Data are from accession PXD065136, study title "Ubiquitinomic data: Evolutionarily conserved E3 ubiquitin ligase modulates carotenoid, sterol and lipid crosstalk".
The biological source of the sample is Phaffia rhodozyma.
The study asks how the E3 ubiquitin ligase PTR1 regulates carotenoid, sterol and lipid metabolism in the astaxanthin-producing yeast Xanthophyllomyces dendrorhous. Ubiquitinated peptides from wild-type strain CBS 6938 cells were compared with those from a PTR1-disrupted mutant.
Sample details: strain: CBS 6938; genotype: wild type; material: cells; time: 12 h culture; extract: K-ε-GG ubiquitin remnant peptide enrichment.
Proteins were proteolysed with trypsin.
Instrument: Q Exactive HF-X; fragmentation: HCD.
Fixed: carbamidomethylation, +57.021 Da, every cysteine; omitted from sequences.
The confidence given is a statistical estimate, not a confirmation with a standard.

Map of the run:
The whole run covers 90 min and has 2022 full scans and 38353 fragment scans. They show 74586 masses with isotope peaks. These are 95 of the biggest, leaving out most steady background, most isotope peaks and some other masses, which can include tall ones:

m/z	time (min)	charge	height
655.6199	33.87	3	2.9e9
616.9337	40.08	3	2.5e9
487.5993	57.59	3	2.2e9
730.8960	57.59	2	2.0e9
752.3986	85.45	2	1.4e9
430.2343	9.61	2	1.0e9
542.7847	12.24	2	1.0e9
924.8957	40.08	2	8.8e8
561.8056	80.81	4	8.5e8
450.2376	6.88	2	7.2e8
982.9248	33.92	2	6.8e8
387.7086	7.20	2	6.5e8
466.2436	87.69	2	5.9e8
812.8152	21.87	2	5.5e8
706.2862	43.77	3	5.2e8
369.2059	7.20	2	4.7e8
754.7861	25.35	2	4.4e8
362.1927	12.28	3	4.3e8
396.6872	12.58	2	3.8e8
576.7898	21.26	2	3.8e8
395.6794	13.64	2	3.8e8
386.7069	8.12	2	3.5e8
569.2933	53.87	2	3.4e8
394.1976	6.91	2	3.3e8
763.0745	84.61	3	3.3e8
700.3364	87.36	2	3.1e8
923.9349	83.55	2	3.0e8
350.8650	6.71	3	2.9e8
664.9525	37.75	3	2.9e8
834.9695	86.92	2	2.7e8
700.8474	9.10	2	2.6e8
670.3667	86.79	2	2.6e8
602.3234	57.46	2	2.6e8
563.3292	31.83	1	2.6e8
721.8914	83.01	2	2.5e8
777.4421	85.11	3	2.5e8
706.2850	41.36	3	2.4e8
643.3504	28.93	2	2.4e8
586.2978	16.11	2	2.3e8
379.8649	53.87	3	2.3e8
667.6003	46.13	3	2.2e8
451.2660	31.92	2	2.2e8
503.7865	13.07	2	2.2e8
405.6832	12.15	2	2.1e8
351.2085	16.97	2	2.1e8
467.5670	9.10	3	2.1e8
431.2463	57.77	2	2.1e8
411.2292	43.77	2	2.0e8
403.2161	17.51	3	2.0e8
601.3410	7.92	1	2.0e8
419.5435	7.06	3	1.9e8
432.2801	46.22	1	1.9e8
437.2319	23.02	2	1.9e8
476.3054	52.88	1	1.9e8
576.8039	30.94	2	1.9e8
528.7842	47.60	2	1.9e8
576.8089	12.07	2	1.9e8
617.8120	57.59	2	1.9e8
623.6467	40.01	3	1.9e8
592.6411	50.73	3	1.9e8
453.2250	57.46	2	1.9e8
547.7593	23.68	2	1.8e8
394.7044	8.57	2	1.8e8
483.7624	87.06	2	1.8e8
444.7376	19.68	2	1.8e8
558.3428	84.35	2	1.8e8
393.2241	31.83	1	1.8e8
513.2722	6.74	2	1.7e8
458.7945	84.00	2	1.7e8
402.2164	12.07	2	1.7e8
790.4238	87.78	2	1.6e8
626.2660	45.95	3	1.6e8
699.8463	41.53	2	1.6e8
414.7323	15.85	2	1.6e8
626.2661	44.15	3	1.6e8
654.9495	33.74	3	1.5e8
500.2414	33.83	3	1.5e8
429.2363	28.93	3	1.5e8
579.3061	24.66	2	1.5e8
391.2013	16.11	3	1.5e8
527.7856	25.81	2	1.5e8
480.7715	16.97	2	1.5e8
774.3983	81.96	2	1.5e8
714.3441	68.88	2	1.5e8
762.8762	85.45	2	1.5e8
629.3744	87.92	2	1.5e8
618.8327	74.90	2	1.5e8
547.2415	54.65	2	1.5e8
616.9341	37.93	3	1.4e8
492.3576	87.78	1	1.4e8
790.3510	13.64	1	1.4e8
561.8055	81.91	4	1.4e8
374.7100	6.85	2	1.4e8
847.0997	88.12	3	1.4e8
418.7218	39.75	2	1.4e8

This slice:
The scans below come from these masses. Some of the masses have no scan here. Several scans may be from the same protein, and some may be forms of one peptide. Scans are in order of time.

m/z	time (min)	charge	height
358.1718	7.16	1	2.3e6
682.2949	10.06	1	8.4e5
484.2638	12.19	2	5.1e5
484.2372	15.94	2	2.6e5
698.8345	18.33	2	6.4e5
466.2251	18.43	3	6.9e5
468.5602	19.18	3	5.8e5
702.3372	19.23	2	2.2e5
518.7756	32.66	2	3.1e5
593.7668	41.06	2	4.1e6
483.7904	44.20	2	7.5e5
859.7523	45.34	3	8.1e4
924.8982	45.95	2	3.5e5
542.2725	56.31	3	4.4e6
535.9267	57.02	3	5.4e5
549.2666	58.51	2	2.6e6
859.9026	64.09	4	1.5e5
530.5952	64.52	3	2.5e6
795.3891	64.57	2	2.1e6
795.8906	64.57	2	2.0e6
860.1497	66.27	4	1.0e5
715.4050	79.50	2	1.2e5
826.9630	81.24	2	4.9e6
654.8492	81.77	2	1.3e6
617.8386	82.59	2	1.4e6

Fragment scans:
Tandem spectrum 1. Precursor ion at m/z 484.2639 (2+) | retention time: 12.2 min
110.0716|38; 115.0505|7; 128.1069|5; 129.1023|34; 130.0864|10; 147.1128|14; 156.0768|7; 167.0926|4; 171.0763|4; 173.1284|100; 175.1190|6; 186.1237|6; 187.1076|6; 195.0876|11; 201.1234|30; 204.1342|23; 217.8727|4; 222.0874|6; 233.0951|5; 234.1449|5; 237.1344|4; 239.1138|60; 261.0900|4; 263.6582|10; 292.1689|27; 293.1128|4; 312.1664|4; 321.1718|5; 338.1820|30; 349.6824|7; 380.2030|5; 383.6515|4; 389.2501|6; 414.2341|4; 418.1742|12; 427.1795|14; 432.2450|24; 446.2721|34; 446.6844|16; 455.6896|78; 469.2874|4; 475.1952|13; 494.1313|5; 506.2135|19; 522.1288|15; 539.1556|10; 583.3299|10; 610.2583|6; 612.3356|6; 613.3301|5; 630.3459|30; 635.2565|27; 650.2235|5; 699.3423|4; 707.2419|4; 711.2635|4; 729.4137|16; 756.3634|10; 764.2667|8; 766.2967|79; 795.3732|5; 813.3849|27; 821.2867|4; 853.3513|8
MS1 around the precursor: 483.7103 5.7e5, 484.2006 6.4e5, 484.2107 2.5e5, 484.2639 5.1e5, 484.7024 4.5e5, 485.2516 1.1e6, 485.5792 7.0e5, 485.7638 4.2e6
Annotation:
147.11	y(1)
234.14	y(2)
432.25	y(4)
630.35	y(6)
729.41	y(7)
239.11	b(2)
338.18	b(3)
129.10	y(1)-H2O
130.09	y(1)-NH3
414.23	y(4)-H2O
612.34	y(6)-H2O
110.07	imm(H)
Top candidate: THVPTPTSK
Confidence: 99%
Protein: Glucose-repressible protein and related proteins (A0A0F7SL68, Phaffia rhodozyma)

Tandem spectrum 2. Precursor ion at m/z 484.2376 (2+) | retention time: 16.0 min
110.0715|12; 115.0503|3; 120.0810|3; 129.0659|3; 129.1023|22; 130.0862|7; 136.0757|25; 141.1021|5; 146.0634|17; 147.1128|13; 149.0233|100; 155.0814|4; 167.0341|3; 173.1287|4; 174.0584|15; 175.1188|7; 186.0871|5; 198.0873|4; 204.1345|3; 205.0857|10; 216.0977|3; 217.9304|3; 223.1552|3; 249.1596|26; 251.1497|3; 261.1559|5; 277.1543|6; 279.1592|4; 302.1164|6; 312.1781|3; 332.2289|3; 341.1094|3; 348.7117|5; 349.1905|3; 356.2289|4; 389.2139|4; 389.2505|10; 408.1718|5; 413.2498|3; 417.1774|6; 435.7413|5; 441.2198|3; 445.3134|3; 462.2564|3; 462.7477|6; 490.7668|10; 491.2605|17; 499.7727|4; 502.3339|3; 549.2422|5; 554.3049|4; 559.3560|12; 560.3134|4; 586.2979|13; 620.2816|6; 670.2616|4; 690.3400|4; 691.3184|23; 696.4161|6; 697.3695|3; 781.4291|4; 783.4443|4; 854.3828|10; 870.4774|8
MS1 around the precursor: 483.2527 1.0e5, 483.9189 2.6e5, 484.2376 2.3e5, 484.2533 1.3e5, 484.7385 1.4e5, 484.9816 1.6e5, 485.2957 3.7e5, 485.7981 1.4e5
Annotation:
147.11	y(1)
204.13	y(2)
261.16	y(3)
389.21	y(5)
549.24	y(6)
620.28	y(7)
691.32	y(8)
854.38	y(9)
277.15	b(2)
129.10	y(1)-H2O
130.09	y(1)-NH3
249.16	a(2)
186.09	GAG internal
136.08	imm(Y)
Top candidate: IYAACGAGGK
Confidence: 99%
Protein: FOG: WD40 repeat (A0A0F7SUA1, Phaffia rhodozyma)

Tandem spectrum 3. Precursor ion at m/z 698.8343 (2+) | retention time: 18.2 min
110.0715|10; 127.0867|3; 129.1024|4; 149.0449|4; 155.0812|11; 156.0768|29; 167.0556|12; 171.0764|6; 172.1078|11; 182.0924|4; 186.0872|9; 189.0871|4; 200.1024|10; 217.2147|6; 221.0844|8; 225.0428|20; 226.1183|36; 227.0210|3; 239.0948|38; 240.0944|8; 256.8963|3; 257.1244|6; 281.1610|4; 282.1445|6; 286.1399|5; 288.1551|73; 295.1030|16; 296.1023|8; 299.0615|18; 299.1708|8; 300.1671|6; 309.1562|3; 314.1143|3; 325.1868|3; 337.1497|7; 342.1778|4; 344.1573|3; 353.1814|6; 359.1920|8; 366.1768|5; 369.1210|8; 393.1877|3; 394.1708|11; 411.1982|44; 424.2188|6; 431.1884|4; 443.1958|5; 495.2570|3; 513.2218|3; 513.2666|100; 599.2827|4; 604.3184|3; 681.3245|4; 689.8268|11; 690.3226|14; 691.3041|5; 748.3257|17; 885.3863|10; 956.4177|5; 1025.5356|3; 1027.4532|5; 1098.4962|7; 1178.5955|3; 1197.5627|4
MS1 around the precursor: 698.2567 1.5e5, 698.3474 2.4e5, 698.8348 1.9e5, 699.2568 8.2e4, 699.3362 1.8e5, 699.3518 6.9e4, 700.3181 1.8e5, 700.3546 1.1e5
Annotation:
156.08	y(1)
257.12	y(2)
344.16	y(3)
431.19	y(4)
691.30	y(6)
748.33	y(7)
885.39	y(8)
443.20	y(8)++
956.42	y(9)
1027.45	y(10)
1098.50	y(11)
1197.56	y(12)
599.28	y(12)++
200.10	b(2)
299.17	b(3)
182.09	b(2)-H2O
281.16	b(3)-H2O
282.14	b(3)-NH3
353.18	b(4)-NH3
424.22	b(5)-NH3
495.26	b(6)-NH3
172.11	a(2)
689.83	prec-H2O++
690.32	prec-NH3++
110.07	imm(H)
Top candidate: QAVAAAHGPYSSTH
Confidence: 99%
Protein: Phosphatidylinositol transfer protein SEC14 and related proteins (A0A0F7SIF2, Phaffia rhodozyma)

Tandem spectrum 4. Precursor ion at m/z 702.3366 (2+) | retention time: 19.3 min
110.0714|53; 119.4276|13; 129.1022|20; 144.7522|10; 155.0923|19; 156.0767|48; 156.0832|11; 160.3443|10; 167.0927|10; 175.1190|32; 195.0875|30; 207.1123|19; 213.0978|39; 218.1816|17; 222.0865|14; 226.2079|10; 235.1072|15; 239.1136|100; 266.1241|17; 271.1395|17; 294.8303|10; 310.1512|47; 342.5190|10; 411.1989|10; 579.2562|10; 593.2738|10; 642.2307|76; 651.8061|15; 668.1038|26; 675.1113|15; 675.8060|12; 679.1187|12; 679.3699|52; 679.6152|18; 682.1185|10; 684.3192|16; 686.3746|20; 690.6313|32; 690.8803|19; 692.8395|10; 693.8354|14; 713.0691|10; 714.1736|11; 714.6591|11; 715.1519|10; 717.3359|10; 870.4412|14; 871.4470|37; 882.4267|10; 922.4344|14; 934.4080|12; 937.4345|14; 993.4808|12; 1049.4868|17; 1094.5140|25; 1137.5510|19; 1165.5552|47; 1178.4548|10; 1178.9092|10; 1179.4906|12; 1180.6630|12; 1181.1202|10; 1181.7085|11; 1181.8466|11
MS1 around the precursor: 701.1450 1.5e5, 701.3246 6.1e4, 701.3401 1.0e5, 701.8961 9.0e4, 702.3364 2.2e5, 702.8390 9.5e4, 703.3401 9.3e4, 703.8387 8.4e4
Annotation:
156.08	y(1)
213.10	y(2)
593.27	y(6)
922.43	y(9)
993.48	y(10)
1094.51	y(11)
1165.56	y(12)
651.81	y(13)++
239.11	b(2)
310.15	b(3)
411.20	b(4)
195.09	y(2)-H2O
937.43	b(10)-H2O
110.07	imm(H)
Top candidate: THATASELSGHVGH
Confidence: 99%
Protein: Phosphatidylinositol transfer protein SEC14 and related proteins (A0A0F7SIF2, Phaffia rhodozyma)

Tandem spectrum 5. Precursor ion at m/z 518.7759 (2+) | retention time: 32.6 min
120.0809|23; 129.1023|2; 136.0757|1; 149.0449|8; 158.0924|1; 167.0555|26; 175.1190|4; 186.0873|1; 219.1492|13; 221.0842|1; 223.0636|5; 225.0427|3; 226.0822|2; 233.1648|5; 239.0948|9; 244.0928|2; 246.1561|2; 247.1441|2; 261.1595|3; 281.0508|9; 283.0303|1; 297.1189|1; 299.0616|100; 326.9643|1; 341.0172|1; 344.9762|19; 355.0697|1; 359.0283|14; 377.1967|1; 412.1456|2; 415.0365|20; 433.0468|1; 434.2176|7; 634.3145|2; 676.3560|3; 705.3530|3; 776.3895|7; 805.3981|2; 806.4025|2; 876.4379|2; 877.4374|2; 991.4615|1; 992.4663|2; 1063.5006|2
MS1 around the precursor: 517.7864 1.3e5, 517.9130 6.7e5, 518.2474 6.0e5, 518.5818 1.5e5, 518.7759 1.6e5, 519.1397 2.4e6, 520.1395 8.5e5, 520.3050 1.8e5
Annotation:
175.12	y(1)
634.31	y(5)
705.35	y(6)
776.39	y(7)
261.16	b(2)
158.09	y(1)-NH3
233.16	a(2)
120.08	imm(F)
Top candidate: LFAATTQER
Confidence: 99%
Protein: Phosphatidylinositol transfer protein SEC14 and related proteins (A0A0F7SIF2, Phaffia rhodozyma)

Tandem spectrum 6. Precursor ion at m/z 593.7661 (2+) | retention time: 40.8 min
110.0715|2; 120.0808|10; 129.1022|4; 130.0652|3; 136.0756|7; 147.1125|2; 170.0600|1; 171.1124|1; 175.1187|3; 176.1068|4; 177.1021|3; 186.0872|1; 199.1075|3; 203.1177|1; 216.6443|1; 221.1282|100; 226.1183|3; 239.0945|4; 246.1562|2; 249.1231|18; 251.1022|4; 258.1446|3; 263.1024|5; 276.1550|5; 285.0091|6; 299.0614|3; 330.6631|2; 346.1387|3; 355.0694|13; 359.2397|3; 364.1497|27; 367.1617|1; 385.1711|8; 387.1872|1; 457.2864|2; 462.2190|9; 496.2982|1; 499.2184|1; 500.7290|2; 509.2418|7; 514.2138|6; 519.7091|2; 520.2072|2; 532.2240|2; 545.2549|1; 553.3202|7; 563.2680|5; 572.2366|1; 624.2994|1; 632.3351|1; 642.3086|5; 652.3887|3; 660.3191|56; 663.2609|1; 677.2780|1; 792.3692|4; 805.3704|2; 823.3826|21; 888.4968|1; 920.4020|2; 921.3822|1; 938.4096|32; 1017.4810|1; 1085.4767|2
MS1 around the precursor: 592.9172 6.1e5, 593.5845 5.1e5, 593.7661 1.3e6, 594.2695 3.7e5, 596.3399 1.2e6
Annotation:
147.11	y(1)
276.16	y(2)
462.22	y(4)
563.27	y(5)
660.32	y(6)
330.66	y(6)++
823.38	y(7)
938.41	y(8)
1085.48	y(9)
249.12	b(2)
364.15	b(3)
129.10	y(1)-H2O
258.14	y(2)-H2O
387.19	y(3)-H2O
545.25	y(5)-H2O
642.31	y(6)-H2O
805.37	y(7)-H2O
920.40	y(8)-H2O
921.38	y(8)-NH3
346.14	b(3)-H2O
221.13	a(2)
171.11	PT-CO internal
199.11	PT internal
263.10	FD internal
385.17	PTGE internal
514.21	PTGEE internal
120.08	imm(F)
136.08	imm(Y)
Top candidate: TFDYPTGEEK
Confidence: 99%
Protein: Phosphatidylinositol transfer protein SEC14 and related proteins (A0A0F7SIF2, Phaffia rhodozyma)

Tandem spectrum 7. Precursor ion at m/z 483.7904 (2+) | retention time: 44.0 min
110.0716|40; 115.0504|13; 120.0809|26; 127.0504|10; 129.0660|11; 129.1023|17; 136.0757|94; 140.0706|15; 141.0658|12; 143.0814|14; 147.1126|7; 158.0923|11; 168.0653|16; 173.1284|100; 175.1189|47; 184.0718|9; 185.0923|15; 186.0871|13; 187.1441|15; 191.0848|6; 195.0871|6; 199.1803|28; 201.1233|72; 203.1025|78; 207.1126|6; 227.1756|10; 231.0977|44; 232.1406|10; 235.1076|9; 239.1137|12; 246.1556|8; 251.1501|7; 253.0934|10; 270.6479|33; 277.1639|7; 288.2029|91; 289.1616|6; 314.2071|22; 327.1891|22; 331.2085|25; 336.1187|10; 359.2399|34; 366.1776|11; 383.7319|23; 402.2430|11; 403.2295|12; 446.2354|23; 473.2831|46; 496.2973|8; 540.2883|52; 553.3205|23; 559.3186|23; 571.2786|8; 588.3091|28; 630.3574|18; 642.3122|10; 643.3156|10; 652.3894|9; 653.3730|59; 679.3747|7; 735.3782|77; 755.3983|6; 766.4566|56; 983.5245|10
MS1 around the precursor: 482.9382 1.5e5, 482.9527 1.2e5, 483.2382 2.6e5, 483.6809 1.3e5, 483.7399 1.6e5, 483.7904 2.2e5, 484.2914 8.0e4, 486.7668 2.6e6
Annotation:
175.12	y(1)
288.20	y(2)
403.23	y(3)
540.29	y(4)
270.65	y(4)++
653.37	y(5)
327.19	y(5)++
766.46	y(6)
383.73	y(6)++
201.12	b(2)
314.21	b(3)
679.37	b(6)
158.09	y(1)-NH3
173.13	a(2)
199.18	II-CO internal
227.18	II internal
251.15	LH internal
253.09	HD internal
366.18	LHD internal
110.07	imm(H)
Top candidate: SIILHDIR
Confidence: 99%
Protein: FOG: WD40 repeat (A0A0F7SUA1, Phaffia rhodozyma)
Further peaks fit a co-eluting peptide: GDYAIDVGR, 2+, precursor 483.24. Ions: y(2) 232.14, y(3) 331.21, b(3) 336.12, y(4) 446.24, y(5) 559.32, y(6) 630.36

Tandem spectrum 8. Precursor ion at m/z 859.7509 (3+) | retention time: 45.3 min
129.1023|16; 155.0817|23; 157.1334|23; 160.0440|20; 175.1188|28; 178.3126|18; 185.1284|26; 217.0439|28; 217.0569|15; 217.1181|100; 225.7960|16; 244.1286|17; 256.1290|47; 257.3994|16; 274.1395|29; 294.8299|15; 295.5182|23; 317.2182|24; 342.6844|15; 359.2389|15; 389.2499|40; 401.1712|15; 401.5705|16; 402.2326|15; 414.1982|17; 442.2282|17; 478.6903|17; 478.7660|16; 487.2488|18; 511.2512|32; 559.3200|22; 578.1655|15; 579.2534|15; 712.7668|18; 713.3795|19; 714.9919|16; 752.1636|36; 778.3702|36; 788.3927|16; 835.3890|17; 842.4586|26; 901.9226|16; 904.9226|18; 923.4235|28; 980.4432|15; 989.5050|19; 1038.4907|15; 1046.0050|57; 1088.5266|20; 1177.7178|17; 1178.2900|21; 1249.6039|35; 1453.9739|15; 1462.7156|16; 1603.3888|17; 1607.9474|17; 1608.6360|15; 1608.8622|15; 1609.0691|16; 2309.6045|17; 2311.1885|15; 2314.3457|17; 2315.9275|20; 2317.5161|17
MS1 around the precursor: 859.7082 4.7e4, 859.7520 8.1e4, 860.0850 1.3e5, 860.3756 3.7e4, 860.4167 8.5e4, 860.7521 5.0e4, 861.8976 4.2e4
Annotation:
175.12	y(1)
359.24	y(3)
559.32	y(5)
1088.53	y(9)
1462.72	y(13)
1046.01	y(19)++
185.13	b(2)
487.25	b(5)
157.13	a(2)
Top candidate: LASTNPSTTNQSSSLDDGK(gg)AEAIR
Confidence: 90%
Protein: PUG domain (A0A0F7SHH1, Phaffia rhodozyma)

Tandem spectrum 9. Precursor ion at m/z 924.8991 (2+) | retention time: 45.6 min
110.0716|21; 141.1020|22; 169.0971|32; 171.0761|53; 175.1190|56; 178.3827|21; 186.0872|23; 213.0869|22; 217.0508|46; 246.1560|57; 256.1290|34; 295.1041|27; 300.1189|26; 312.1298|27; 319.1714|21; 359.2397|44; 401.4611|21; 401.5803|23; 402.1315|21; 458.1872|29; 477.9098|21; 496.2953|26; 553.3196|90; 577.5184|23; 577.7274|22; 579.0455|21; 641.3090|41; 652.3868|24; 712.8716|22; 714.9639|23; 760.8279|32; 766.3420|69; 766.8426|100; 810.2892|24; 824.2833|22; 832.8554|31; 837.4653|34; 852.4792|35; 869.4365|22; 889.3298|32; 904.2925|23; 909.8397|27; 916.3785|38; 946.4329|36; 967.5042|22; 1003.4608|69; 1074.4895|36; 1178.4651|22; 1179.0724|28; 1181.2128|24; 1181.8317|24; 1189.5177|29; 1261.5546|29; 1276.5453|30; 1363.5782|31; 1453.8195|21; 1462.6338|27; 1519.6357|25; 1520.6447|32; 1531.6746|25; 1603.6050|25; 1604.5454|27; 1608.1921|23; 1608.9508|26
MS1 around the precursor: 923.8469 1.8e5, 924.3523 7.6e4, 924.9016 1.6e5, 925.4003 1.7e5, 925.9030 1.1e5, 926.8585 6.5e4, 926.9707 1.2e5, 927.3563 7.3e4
Annotation:
175.12	y(1)
319.17	y(3)
946.43	y(8)
1003.46	y(9)
1074.49	y(10)
1189.52	y(11)
1276.55	y(12)
1363.58	y(13)
1531.67	y(15)
766.34	y(15)++
171.08	b(2)-H2O
300.12	b(3)-H2O
916.38	prec-NH3++
256.13	PAS internal
458.19	PASSD internal
766.84	y(15)++ iso1
Top candidate: STEPASSDAGPWNTESGR
Confidence: 90%
Protein: Phosphatidylinositol transfer protein SEC14 and related proteins (A0A0F7SIF2, Phaffia rhodozyma)

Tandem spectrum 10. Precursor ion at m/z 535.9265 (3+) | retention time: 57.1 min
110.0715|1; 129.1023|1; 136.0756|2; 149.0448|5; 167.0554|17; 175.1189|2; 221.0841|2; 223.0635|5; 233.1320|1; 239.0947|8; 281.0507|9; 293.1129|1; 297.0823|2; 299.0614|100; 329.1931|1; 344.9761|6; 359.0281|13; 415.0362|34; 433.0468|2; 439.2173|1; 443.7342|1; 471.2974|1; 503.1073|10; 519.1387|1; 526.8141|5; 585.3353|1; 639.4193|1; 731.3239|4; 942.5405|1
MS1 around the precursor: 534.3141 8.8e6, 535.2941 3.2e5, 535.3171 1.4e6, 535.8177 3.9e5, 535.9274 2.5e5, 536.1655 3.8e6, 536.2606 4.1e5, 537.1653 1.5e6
Annotation:
439.22	y(3)
731.32	y(5)
129.10	y(1)-H2O
233.13	a(2)
136.08	imm(Y)
Top candidate: M(ox)IK(gg)CLVYEYEK
Confidence: 60%
Protein: Phosphatidylinositol transfer protein SEC14 and related proteins (A0A0F7SIF2, Phaffia rhodozyma), if the peptide is right

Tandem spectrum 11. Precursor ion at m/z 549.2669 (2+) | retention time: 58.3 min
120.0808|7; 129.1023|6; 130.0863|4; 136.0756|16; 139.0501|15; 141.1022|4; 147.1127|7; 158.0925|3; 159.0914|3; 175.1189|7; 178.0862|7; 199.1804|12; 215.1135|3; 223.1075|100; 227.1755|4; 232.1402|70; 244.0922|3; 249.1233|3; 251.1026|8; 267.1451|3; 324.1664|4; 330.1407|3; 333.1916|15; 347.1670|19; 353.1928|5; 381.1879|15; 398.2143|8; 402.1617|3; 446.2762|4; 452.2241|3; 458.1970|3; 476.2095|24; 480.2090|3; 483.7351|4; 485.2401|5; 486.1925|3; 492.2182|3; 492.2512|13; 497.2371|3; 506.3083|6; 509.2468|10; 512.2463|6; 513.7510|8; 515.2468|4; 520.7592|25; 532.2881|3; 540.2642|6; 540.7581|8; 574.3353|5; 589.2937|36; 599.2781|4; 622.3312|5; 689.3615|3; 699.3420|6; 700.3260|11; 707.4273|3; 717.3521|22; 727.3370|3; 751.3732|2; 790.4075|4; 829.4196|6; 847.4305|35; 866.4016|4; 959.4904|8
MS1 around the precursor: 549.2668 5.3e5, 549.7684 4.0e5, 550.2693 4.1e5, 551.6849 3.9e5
Annotation:
147.11	y(1)
333.19	y(2)
446.28	y(3)
574.34	y(4)
689.36	y(5)
790.41	y(6)
847.43	y(7)
251.10	b(2)
129.10	y(1)-H2O
130.09	y(1)-NH3
829.42	y(7)-H2O
497.24	y(8)-NH3++
223.11	a(2)
540.26	prec-H2O++
540.76	prec-NH3++
402.16	GTDQ internal
136.08	imm(Y)
159.09	imm(W)
Top candidate: SYGTDQLWK
Confidence: 99%
Protein: Phosphatidylinositol transfer protein SEC14 and related proteins (A0A0F7SIF2, Phaffia rhodozyma)

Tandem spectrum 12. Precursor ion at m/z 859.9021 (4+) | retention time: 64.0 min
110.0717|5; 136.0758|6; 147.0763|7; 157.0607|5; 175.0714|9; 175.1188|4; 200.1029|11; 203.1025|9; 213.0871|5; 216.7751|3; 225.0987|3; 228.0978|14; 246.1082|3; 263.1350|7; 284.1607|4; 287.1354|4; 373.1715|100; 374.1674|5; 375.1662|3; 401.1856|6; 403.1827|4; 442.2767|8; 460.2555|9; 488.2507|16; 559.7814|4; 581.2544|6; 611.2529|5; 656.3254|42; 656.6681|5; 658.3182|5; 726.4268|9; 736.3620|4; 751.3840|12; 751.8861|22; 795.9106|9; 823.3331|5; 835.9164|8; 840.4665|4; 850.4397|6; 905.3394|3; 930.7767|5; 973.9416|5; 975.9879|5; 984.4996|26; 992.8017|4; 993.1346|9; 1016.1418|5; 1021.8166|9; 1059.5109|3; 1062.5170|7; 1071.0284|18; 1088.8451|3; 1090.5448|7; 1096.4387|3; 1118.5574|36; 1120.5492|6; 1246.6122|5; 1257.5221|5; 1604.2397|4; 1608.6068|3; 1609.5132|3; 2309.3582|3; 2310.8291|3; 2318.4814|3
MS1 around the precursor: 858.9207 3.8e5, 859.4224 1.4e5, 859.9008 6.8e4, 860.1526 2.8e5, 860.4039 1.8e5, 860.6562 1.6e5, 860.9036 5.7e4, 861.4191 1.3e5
Annotation:
175.12	y(1)
442.28	y(4)
1118.56	y(11)
559.78	y(11)++
1246.61	y(12)
835.92	y(16)++
984.50	y(19)++
656.67	y(19)+++
1090.54	y(21)++
930.78	y(27)+++
992.80	y(28)+++
1021.82	y(29)+++
175.07	b(2)
246.11	b(3)
374.17	b(4)
1257.52	b(12)
975.99	y(19)-NH3++
157.06	b(2)-H2O
228.10	b(3)-H2O
147.08	a(2)
287.14	SAQ internal
110.07	imm(H)
136.08	imm(Y)
993.13	y(28)+++ iso1
Top candidate: SSAQSWSSAHNNPDPTVSLSHQPGSNGYTPIGR
Confidence: 90%
Protein: 3-hydroxyisobutyrate dehydrogenase (A0A0F7SNR0, Phaffia rhodozyma)

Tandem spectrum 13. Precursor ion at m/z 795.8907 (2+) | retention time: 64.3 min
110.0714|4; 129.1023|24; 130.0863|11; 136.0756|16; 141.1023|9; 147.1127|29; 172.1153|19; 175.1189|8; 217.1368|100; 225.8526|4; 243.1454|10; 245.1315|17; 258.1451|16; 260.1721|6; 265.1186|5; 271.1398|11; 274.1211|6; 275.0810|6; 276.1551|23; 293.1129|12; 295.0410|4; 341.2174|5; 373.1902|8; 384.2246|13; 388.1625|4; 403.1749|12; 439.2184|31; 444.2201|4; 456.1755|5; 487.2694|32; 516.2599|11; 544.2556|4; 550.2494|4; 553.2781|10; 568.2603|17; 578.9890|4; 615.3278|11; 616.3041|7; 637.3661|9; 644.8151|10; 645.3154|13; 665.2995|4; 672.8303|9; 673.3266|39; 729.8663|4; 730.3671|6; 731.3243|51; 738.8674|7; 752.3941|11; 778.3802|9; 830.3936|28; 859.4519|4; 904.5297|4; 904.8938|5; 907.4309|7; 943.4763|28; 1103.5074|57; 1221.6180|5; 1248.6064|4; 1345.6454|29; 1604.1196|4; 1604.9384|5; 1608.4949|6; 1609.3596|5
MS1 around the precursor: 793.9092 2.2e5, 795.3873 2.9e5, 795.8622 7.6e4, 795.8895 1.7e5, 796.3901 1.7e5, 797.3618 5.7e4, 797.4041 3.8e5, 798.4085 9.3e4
Annotation:
147.11	y(1)
276.16	y(2)
439.22	y(3)
568.26	y(4)
731.32	y(5)
830.39	y(6)
943.48	y(7)
1103.51	y(8)
1345.65	y(9)
673.33	y(9)++
729.87	y(10)++
245.13	b(2)
487.27	b(3)
859.45	b(6)
129.10	y(1)-H2O
130.09	y(1)-NH3
258.15	y(2)-H2O
550.25	y(4)-H2O
217.14	a(2)
265.12	YE-CO internal
274.12	CL internal
293.11	YE internal
373.19	CLV internal
403.17	K(gg)C internal
456.18	YEY internal
516.26	IK(gg)C internal
615.33	K(gg)CLV internal
136.08	imm(Y)
730.37	y(10)++ iso1
Top candidate: MIK(gg)CLVYEYEK selected as M+1
Confidence: 99%
Protein: Phosphatidylinositol transfer protein SEC14 and related proteins (A0A0F7SIF2, Phaffia rhodozyma)

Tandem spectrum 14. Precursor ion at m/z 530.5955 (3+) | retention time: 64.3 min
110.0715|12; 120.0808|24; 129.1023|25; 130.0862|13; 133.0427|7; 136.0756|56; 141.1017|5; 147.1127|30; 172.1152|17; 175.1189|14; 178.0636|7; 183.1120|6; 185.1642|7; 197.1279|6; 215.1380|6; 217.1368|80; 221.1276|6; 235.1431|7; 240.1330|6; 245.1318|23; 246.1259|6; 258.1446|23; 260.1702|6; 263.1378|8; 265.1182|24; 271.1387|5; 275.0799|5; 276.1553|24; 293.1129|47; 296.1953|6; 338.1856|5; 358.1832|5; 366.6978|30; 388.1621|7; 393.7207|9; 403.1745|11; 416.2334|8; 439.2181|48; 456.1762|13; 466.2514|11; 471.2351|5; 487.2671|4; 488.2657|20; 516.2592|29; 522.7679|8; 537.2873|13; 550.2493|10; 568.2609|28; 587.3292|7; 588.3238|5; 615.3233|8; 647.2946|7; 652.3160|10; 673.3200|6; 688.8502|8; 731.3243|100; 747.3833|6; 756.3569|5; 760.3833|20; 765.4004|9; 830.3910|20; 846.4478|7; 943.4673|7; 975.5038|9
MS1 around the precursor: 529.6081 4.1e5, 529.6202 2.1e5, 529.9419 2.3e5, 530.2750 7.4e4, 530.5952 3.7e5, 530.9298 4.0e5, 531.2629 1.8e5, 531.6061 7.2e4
Annotation:
147.11	y(1)
276.16	y(2)
439.22	y(3)
568.26	y(4)
731.32	y(5)
830.39	y(6)
943.47	y(7)
673.32	y(9)++
245.13	b(2)
487.27	b(3)
647.29	b(4)
760.38	b(5)
129.10	y(1)-H2O
130.09	y(1)-NH3
258.14	y(2)-H2O
550.25	y(4)-H2O
217.14	a(2)
235.14	VY-CO internal
263.14	VY internal
265.12	YE-CO internal
293.11	YE internal
403.17	K(gg)C internal
456.18	YEY internal
516.26	IK(gg)C internal
615.32	K(gg)CLV internal
133.04	imm(C(cam))
136.08	imm(Y)
Top candidate: MIK(gg)CLVYEYEK
Confidence: 99%
Protein: Phosphatidylinositol transfer protein SEC14 and related proteins (A0A0F7SIF2, Phaffia rhodozyma)

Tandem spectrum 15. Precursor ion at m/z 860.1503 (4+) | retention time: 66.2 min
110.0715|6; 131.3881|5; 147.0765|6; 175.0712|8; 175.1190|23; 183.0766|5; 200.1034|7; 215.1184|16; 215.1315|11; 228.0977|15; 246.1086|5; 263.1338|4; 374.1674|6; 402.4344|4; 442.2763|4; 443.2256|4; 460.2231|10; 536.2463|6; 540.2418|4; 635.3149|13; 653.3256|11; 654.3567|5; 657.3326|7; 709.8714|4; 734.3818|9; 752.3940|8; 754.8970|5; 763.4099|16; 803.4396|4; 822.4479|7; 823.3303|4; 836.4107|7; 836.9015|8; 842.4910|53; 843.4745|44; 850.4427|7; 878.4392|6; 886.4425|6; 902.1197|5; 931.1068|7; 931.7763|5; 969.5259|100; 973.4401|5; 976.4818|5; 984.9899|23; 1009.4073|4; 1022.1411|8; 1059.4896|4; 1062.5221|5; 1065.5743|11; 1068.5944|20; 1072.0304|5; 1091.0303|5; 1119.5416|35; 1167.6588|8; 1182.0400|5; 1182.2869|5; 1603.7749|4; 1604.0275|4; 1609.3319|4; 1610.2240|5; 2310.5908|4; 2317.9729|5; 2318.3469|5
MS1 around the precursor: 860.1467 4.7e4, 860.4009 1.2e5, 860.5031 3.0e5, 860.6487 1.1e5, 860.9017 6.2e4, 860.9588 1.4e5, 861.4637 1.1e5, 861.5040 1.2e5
Against scan 12, the neutral mass is about 0.99 Da heavier. Shared peaks include scan 12's b(2), b(3), b(4), y(1) and y(4). Shifted by that mass, divided by the ion's charge: that scan's y(11) to 1119.54, y(16)++ to 836.41, y(19)++ to 984.99, y(21)++ to 1091.03, y(27)+++ to 931.11.
Annotation:
175.12	y(1)
442.28	y(4)
763.41	y(7)
878.44	y(8)
1119.54	y(11)
836.41	y(16)++
984.99	y(19)++
1091.03	y(21)++
931.11	y(27)+++
1022.14	y(29)+++
175.07	b(2)
246.11	b(3)
374.17	b(4)
976.48	y(19)-NH3++
228.10	b(3)-H2O
147.08	a(2)
110.07	imm(H)
Top candidate: SSAQSWSSAHNNPDPTVSLSHQPGSN(deam)GYTPIGR
Confidence: 90%
Protein: 3-hydroxyisobutyrate dehydrogenase (A0A0F7SNR0, Phaffia rhodozyma)

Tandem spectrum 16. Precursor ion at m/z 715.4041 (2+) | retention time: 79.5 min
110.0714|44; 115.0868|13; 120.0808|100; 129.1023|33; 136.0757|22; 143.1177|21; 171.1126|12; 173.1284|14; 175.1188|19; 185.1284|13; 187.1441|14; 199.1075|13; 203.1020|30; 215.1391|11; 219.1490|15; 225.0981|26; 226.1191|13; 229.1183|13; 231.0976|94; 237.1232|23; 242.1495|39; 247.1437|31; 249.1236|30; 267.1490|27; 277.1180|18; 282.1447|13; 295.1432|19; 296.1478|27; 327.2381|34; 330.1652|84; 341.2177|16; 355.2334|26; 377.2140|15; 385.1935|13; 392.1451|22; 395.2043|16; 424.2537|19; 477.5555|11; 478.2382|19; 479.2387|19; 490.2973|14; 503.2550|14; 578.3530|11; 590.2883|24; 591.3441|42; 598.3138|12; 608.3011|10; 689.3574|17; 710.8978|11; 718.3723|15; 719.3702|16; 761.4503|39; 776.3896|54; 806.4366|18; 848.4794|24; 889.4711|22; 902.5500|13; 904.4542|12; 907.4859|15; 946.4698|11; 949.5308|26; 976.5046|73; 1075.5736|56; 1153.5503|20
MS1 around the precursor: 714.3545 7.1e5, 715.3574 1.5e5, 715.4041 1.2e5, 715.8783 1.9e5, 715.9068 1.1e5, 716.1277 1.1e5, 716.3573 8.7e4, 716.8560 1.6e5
Annotation:
175.12	y(1)
503.26	y(5)
590.29	y(6)
689.36	y(7)
776.39	y(8)
889.47	y(9)
976.50	y(10)
1075.57	y(11)
185.13	b(2)
242.15	b(3)
355.23	b(4)
327.24	a(4)
Top candidate: ALGIVSLSVSPSGSR
Confidence: 99%
Protein: FOG: WD40 repeat (A0A0F7SUA1, Phaffia rhodozyma)

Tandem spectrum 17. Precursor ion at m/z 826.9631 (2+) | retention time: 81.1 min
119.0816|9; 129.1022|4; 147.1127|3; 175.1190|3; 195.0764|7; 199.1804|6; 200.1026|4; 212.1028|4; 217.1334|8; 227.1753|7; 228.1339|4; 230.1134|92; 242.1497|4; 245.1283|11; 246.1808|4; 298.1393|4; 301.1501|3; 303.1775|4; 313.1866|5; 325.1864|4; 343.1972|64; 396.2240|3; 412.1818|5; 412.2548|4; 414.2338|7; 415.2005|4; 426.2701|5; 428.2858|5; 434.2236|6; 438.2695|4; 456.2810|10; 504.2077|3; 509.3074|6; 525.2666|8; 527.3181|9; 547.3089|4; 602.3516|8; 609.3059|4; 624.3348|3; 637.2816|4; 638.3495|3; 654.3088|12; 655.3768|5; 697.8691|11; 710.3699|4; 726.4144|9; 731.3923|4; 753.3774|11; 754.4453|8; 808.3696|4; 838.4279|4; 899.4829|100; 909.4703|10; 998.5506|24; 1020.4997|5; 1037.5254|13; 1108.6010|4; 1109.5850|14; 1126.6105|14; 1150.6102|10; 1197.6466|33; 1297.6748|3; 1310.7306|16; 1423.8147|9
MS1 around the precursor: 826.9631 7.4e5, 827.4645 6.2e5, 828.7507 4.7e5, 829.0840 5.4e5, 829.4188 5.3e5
Annotation:
147.11	y(1)
246.18	y(2)
602.35	y(5)
731.39	y(6)
899.48	y(8)
998.55	y(9)
1126.61	y(10)
1197.65	y(11)
1310.73	y(12)
1423.81	y(13)
230.11	b(2)
343.20	b(3)
456.28	b(4)
527.32	b(5)
655.38	b(6)
754.45	b(7)
129.10	y(1)-H2O
1108.60	y(10)-H2O
1109.59	y(10)-NH3
212.10	b(2)-H2O
325.19	b(3)-H2O
438.27	b(4)-H2O
509.31	b(5)-H2O
638.35	b(6)-NH3
428.29	a(4)
199.18	LL-CO internal
200.10	AQ internal
227.18	LL internal
228.13	QV internal
242.15	QL internal
298.14	PAE internal
313.19	LAQ internal
396.22	AQVP internal
412.18	PAEN internal
412.25	LAQV internal
426.27	QLLA internal
525.27	PAENL internal
654.31	PAENLE internal
Top candidate: TQLLAQVPAENLEVK
Confidence: 99%
Protein: Phosphatidylinositol transfer protein SEC14 and related proteins (A0A0F7SIF2, Phaffia rhodozyma)
Further peaks fit a co-eluting peptide: DGSPFIQAQYLGETK, 2+, precursor 827.41. Ions: y(4) 434.22, b(5) 504.21, y(5) 547.31, y(6) 710.37, y(7) 838.43, y(8) 909.47, y(9) 1037.53, y(10) 1150.61, y(11) 1297.67

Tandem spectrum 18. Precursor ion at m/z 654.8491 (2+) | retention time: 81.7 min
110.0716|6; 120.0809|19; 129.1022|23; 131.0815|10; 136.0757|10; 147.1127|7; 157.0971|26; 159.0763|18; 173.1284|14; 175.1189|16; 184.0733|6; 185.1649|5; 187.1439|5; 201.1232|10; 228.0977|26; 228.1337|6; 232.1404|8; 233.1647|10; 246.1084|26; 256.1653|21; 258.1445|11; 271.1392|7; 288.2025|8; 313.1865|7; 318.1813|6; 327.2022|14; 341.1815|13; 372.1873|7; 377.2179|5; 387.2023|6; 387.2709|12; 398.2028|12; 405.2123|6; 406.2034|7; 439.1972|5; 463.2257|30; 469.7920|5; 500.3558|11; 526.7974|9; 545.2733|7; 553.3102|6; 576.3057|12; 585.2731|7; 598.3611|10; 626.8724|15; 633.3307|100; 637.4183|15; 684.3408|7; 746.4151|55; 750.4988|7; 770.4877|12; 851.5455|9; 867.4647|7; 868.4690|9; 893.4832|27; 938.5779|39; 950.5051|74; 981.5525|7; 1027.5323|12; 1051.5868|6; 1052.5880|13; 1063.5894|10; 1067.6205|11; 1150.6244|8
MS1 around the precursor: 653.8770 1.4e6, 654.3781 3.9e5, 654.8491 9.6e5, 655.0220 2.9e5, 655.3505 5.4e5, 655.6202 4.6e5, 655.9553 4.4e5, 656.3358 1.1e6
Annotation:
175.12	y(1)
232.14	y(2)
406.20	y(4)
463.23	y(5)
576.31	y(6)
633.33	y(7)
746.42	y(8)
893.48	y(9)
950.51	y(10)
1063.59	y(11)
1150.62	y(12)
159.08	b(2)
246.11	b(3)
228.10	b(3)-H2O
341.18	b(4)-H2O
398.20	b(5)-H2O
545.27	b(6)-H2O
131.08	a(2)
173.13	SL-CO internal
201.12	SL internal
228.13	GLG internal
258.14	SLG internal
318.18	LGF internal
405.21	SLGF internal
120.08	imm(F)
Top candidate: SASLGFIGLGSSGR
Confidence: 99%
Protein: 3-hydroxyisobutyrate dehydrogenase (A0A0F7SNR0, Phaffia rhodozyma)

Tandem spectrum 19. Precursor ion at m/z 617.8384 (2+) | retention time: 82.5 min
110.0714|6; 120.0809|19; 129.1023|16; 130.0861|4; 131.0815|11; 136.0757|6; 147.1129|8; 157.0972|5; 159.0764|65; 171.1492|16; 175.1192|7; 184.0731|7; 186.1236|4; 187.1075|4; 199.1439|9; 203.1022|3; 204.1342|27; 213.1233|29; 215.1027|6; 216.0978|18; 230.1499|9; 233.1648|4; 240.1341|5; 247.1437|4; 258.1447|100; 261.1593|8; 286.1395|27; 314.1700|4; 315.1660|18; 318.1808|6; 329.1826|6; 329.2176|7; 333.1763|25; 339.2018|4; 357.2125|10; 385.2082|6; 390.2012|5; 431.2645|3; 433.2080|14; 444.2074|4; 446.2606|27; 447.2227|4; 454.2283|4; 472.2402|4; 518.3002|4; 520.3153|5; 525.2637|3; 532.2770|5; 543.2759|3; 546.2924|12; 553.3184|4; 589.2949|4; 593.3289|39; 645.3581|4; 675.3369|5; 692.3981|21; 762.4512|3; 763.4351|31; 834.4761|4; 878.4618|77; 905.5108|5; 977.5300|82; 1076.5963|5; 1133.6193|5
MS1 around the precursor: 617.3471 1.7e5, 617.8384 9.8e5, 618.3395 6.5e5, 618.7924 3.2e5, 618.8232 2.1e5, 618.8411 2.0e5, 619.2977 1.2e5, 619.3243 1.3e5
Annotation:
147.11	y(1)
204.13	y(2)
333.18	y(3)
446.26	y(4)
593.33	y(5)
692.40	y(6)
763.44	y(7)
878.46	y(8)
977.53	y(9)
1076.60	y(10)
1133.62	y(11)
159.08	b(2)
258.14	b(3)
357.21	b(4)
472.24	b(5)
543.28	b(6)
129.10	y(1)-H2O
130.09	y(1)-NH3
186.12	y(2)-H2O
187.11	y(2)-NH3
315.17	y(3)-H2O
240.13	b(3)-H2O
339.20	b(4)-H2O
454.23	b(5)-H2O
525.26	b(6)-H2O
131.08	a(2)
230.15	a(3)
329.22	a(4)
157.10	GV internal
171.15	VV-CO internal
199.14	VV internal
215.10	VD internal
233.16	FL-CO internal
247.14	VF internal
261.16	FL internal
286.14	VDA internal
314.17	VVD internal
318.18	AVF internal
385.21	VVDA internal
390.20	FLE internal
431.26	AVFL internal
433.21	DAVF internal
447.22	FLEG internal
120.08	imm(F)
Top candidate: TGVVDAVFLEGK
Confidence: 99%
Protein: 3-hydroxyisobutyrate dehydrogenase (A0A0F7SNR0, Phaffia rhodozyma)

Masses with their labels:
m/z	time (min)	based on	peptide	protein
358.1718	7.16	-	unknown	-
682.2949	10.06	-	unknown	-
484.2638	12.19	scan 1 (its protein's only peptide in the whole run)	THVPTPTSK	Glucose-repressible protein and related proteins (A0A0F7SL68) (rests on one peptide)
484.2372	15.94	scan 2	IYAACGAGGK	FOG: WD40 repeat (A0A0F7SUA1)
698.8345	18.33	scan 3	QAVAAAHGPYSSTH	Phosphatidylinositol transfer protein SEC14 and related proteins (A0A0F7SIF2)
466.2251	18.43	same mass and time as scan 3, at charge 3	QAVAAAHGPYSSTH	Phosphatidylinositol transfer protein SEC14 and related proteins (A0A0F7SIF2)
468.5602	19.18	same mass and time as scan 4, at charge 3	THATASELSGHVGH	Phosphatidylinositol transfer protein SEC14 and related proteins (A0A0F7SIF2)
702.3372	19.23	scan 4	THATASELSGHVGH	Phosphatidylinositol transfer protein SEC14 and related proteins (A0A0F7SIF2)
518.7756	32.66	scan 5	LFAATTQER	Phosphatidylinositol transfer protein SEC14 and related proteins (A0A0F7SIF2)
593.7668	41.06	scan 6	TFDYPTGEEK	Phosphatidylinositol transfer protein SEC14 and related proteins (A0A0F7SIF2)
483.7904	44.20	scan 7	SIILHDIR	FOG: WD40 repeat (A0A0F7SUA1)
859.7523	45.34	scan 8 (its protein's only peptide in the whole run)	LASTNPSTTNQSSSLDDGK(gg)AEAIR	PUG domain (A0A0F7SHH1) (rests on one peptide)
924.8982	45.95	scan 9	STEPASSDAGPWNTESGR	Phosphatidylinositol transfer protein SEC14 and related proteins (A0A0F7SIF2)
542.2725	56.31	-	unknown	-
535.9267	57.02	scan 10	M(ox)IK(gg)CLVYEYEK (uncertain)	Phosphatidylinositol transfer protein SEC14 and related proteins (A0A0F7SIF2), if the peptide is right
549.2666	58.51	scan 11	SYGTDQLWK	Phosphatidylinositol transfer protein SEC14 and related proteins (A0A0F7SIF2)
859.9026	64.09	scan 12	SSAQSWSSAHNNPDPTVSLSHQPGSNGYTPIGR	3-hydroxyisobutyrate dehydrogenase (A0A0F7SNR0)
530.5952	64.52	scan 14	MIK(gg)CLVYEYEK	Phosphatidylinositol transfer protein SEC14 and related proteins (A0A0F7SIF2)
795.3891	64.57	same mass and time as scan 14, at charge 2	MIK(gg)CLVYEYEK	Phosphatidylinositol transfer protein SEC14 and related proteins (A0A0F7SIF2)
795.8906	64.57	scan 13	MIK(gg)CLVYEYEK selected as M+1	Phosphatidylinositol transfer protein SEC14 and related proteins (A0A0F7SIF2)
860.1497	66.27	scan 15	SSAQSWSSAHNNPDPTVSLSHQPGSN(deam)GYTPIGR	3-hydroxyisobutyrate dehydrogenase (A0A0F7SNR0)
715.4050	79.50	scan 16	ALGIVSLSVSPSGSR	FOG: WD40 repeat (A0A0F7SUA1)
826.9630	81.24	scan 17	TQLLAQVPAENLEVK	Phosphatidylinositol transfer protein SEC14 and related proteins (A0A0F7SIF2)
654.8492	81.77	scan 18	SASLGFIGLGSSGR	3-hydroxyisobutyrate dehydrogenase (A0A0F7SNR0)
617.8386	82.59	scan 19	TGVVDAVFLEGK	3-hydroxyisobutyrate dehydrogenase (A0A0F7SNR0)

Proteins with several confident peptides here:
- Scans 2, 7 and 16: 3 peptides of FOG: WD40 repeat (A0A0F7SUA1, Phaffia rhodozyma). These scans cover residues 53-67, 120-129 and 218-225 of its 330 residues.
- Scans 3, 4, 5, 6, 9, 11, 13, 14 and 17: 8 peptides of Phosphatidylinositol transfer protein SEC14 and related proteins (A0A0F7SIF2, Phaffia rhodozyma). These scans cover residues 2-15, 88-106, 140-159, 255-269 and 274-305 of its 305 residues. Scan 10 may belong here too.
- Scans 12, 15, 18 and 19: 3 peptides of 3-hydroxyisobutyrate dehydrogenase (A0A0F7SNR0, Phaffia rhodozyma). These scans cover residues 11-24, 159-170 and 254-286 of its 369 residues.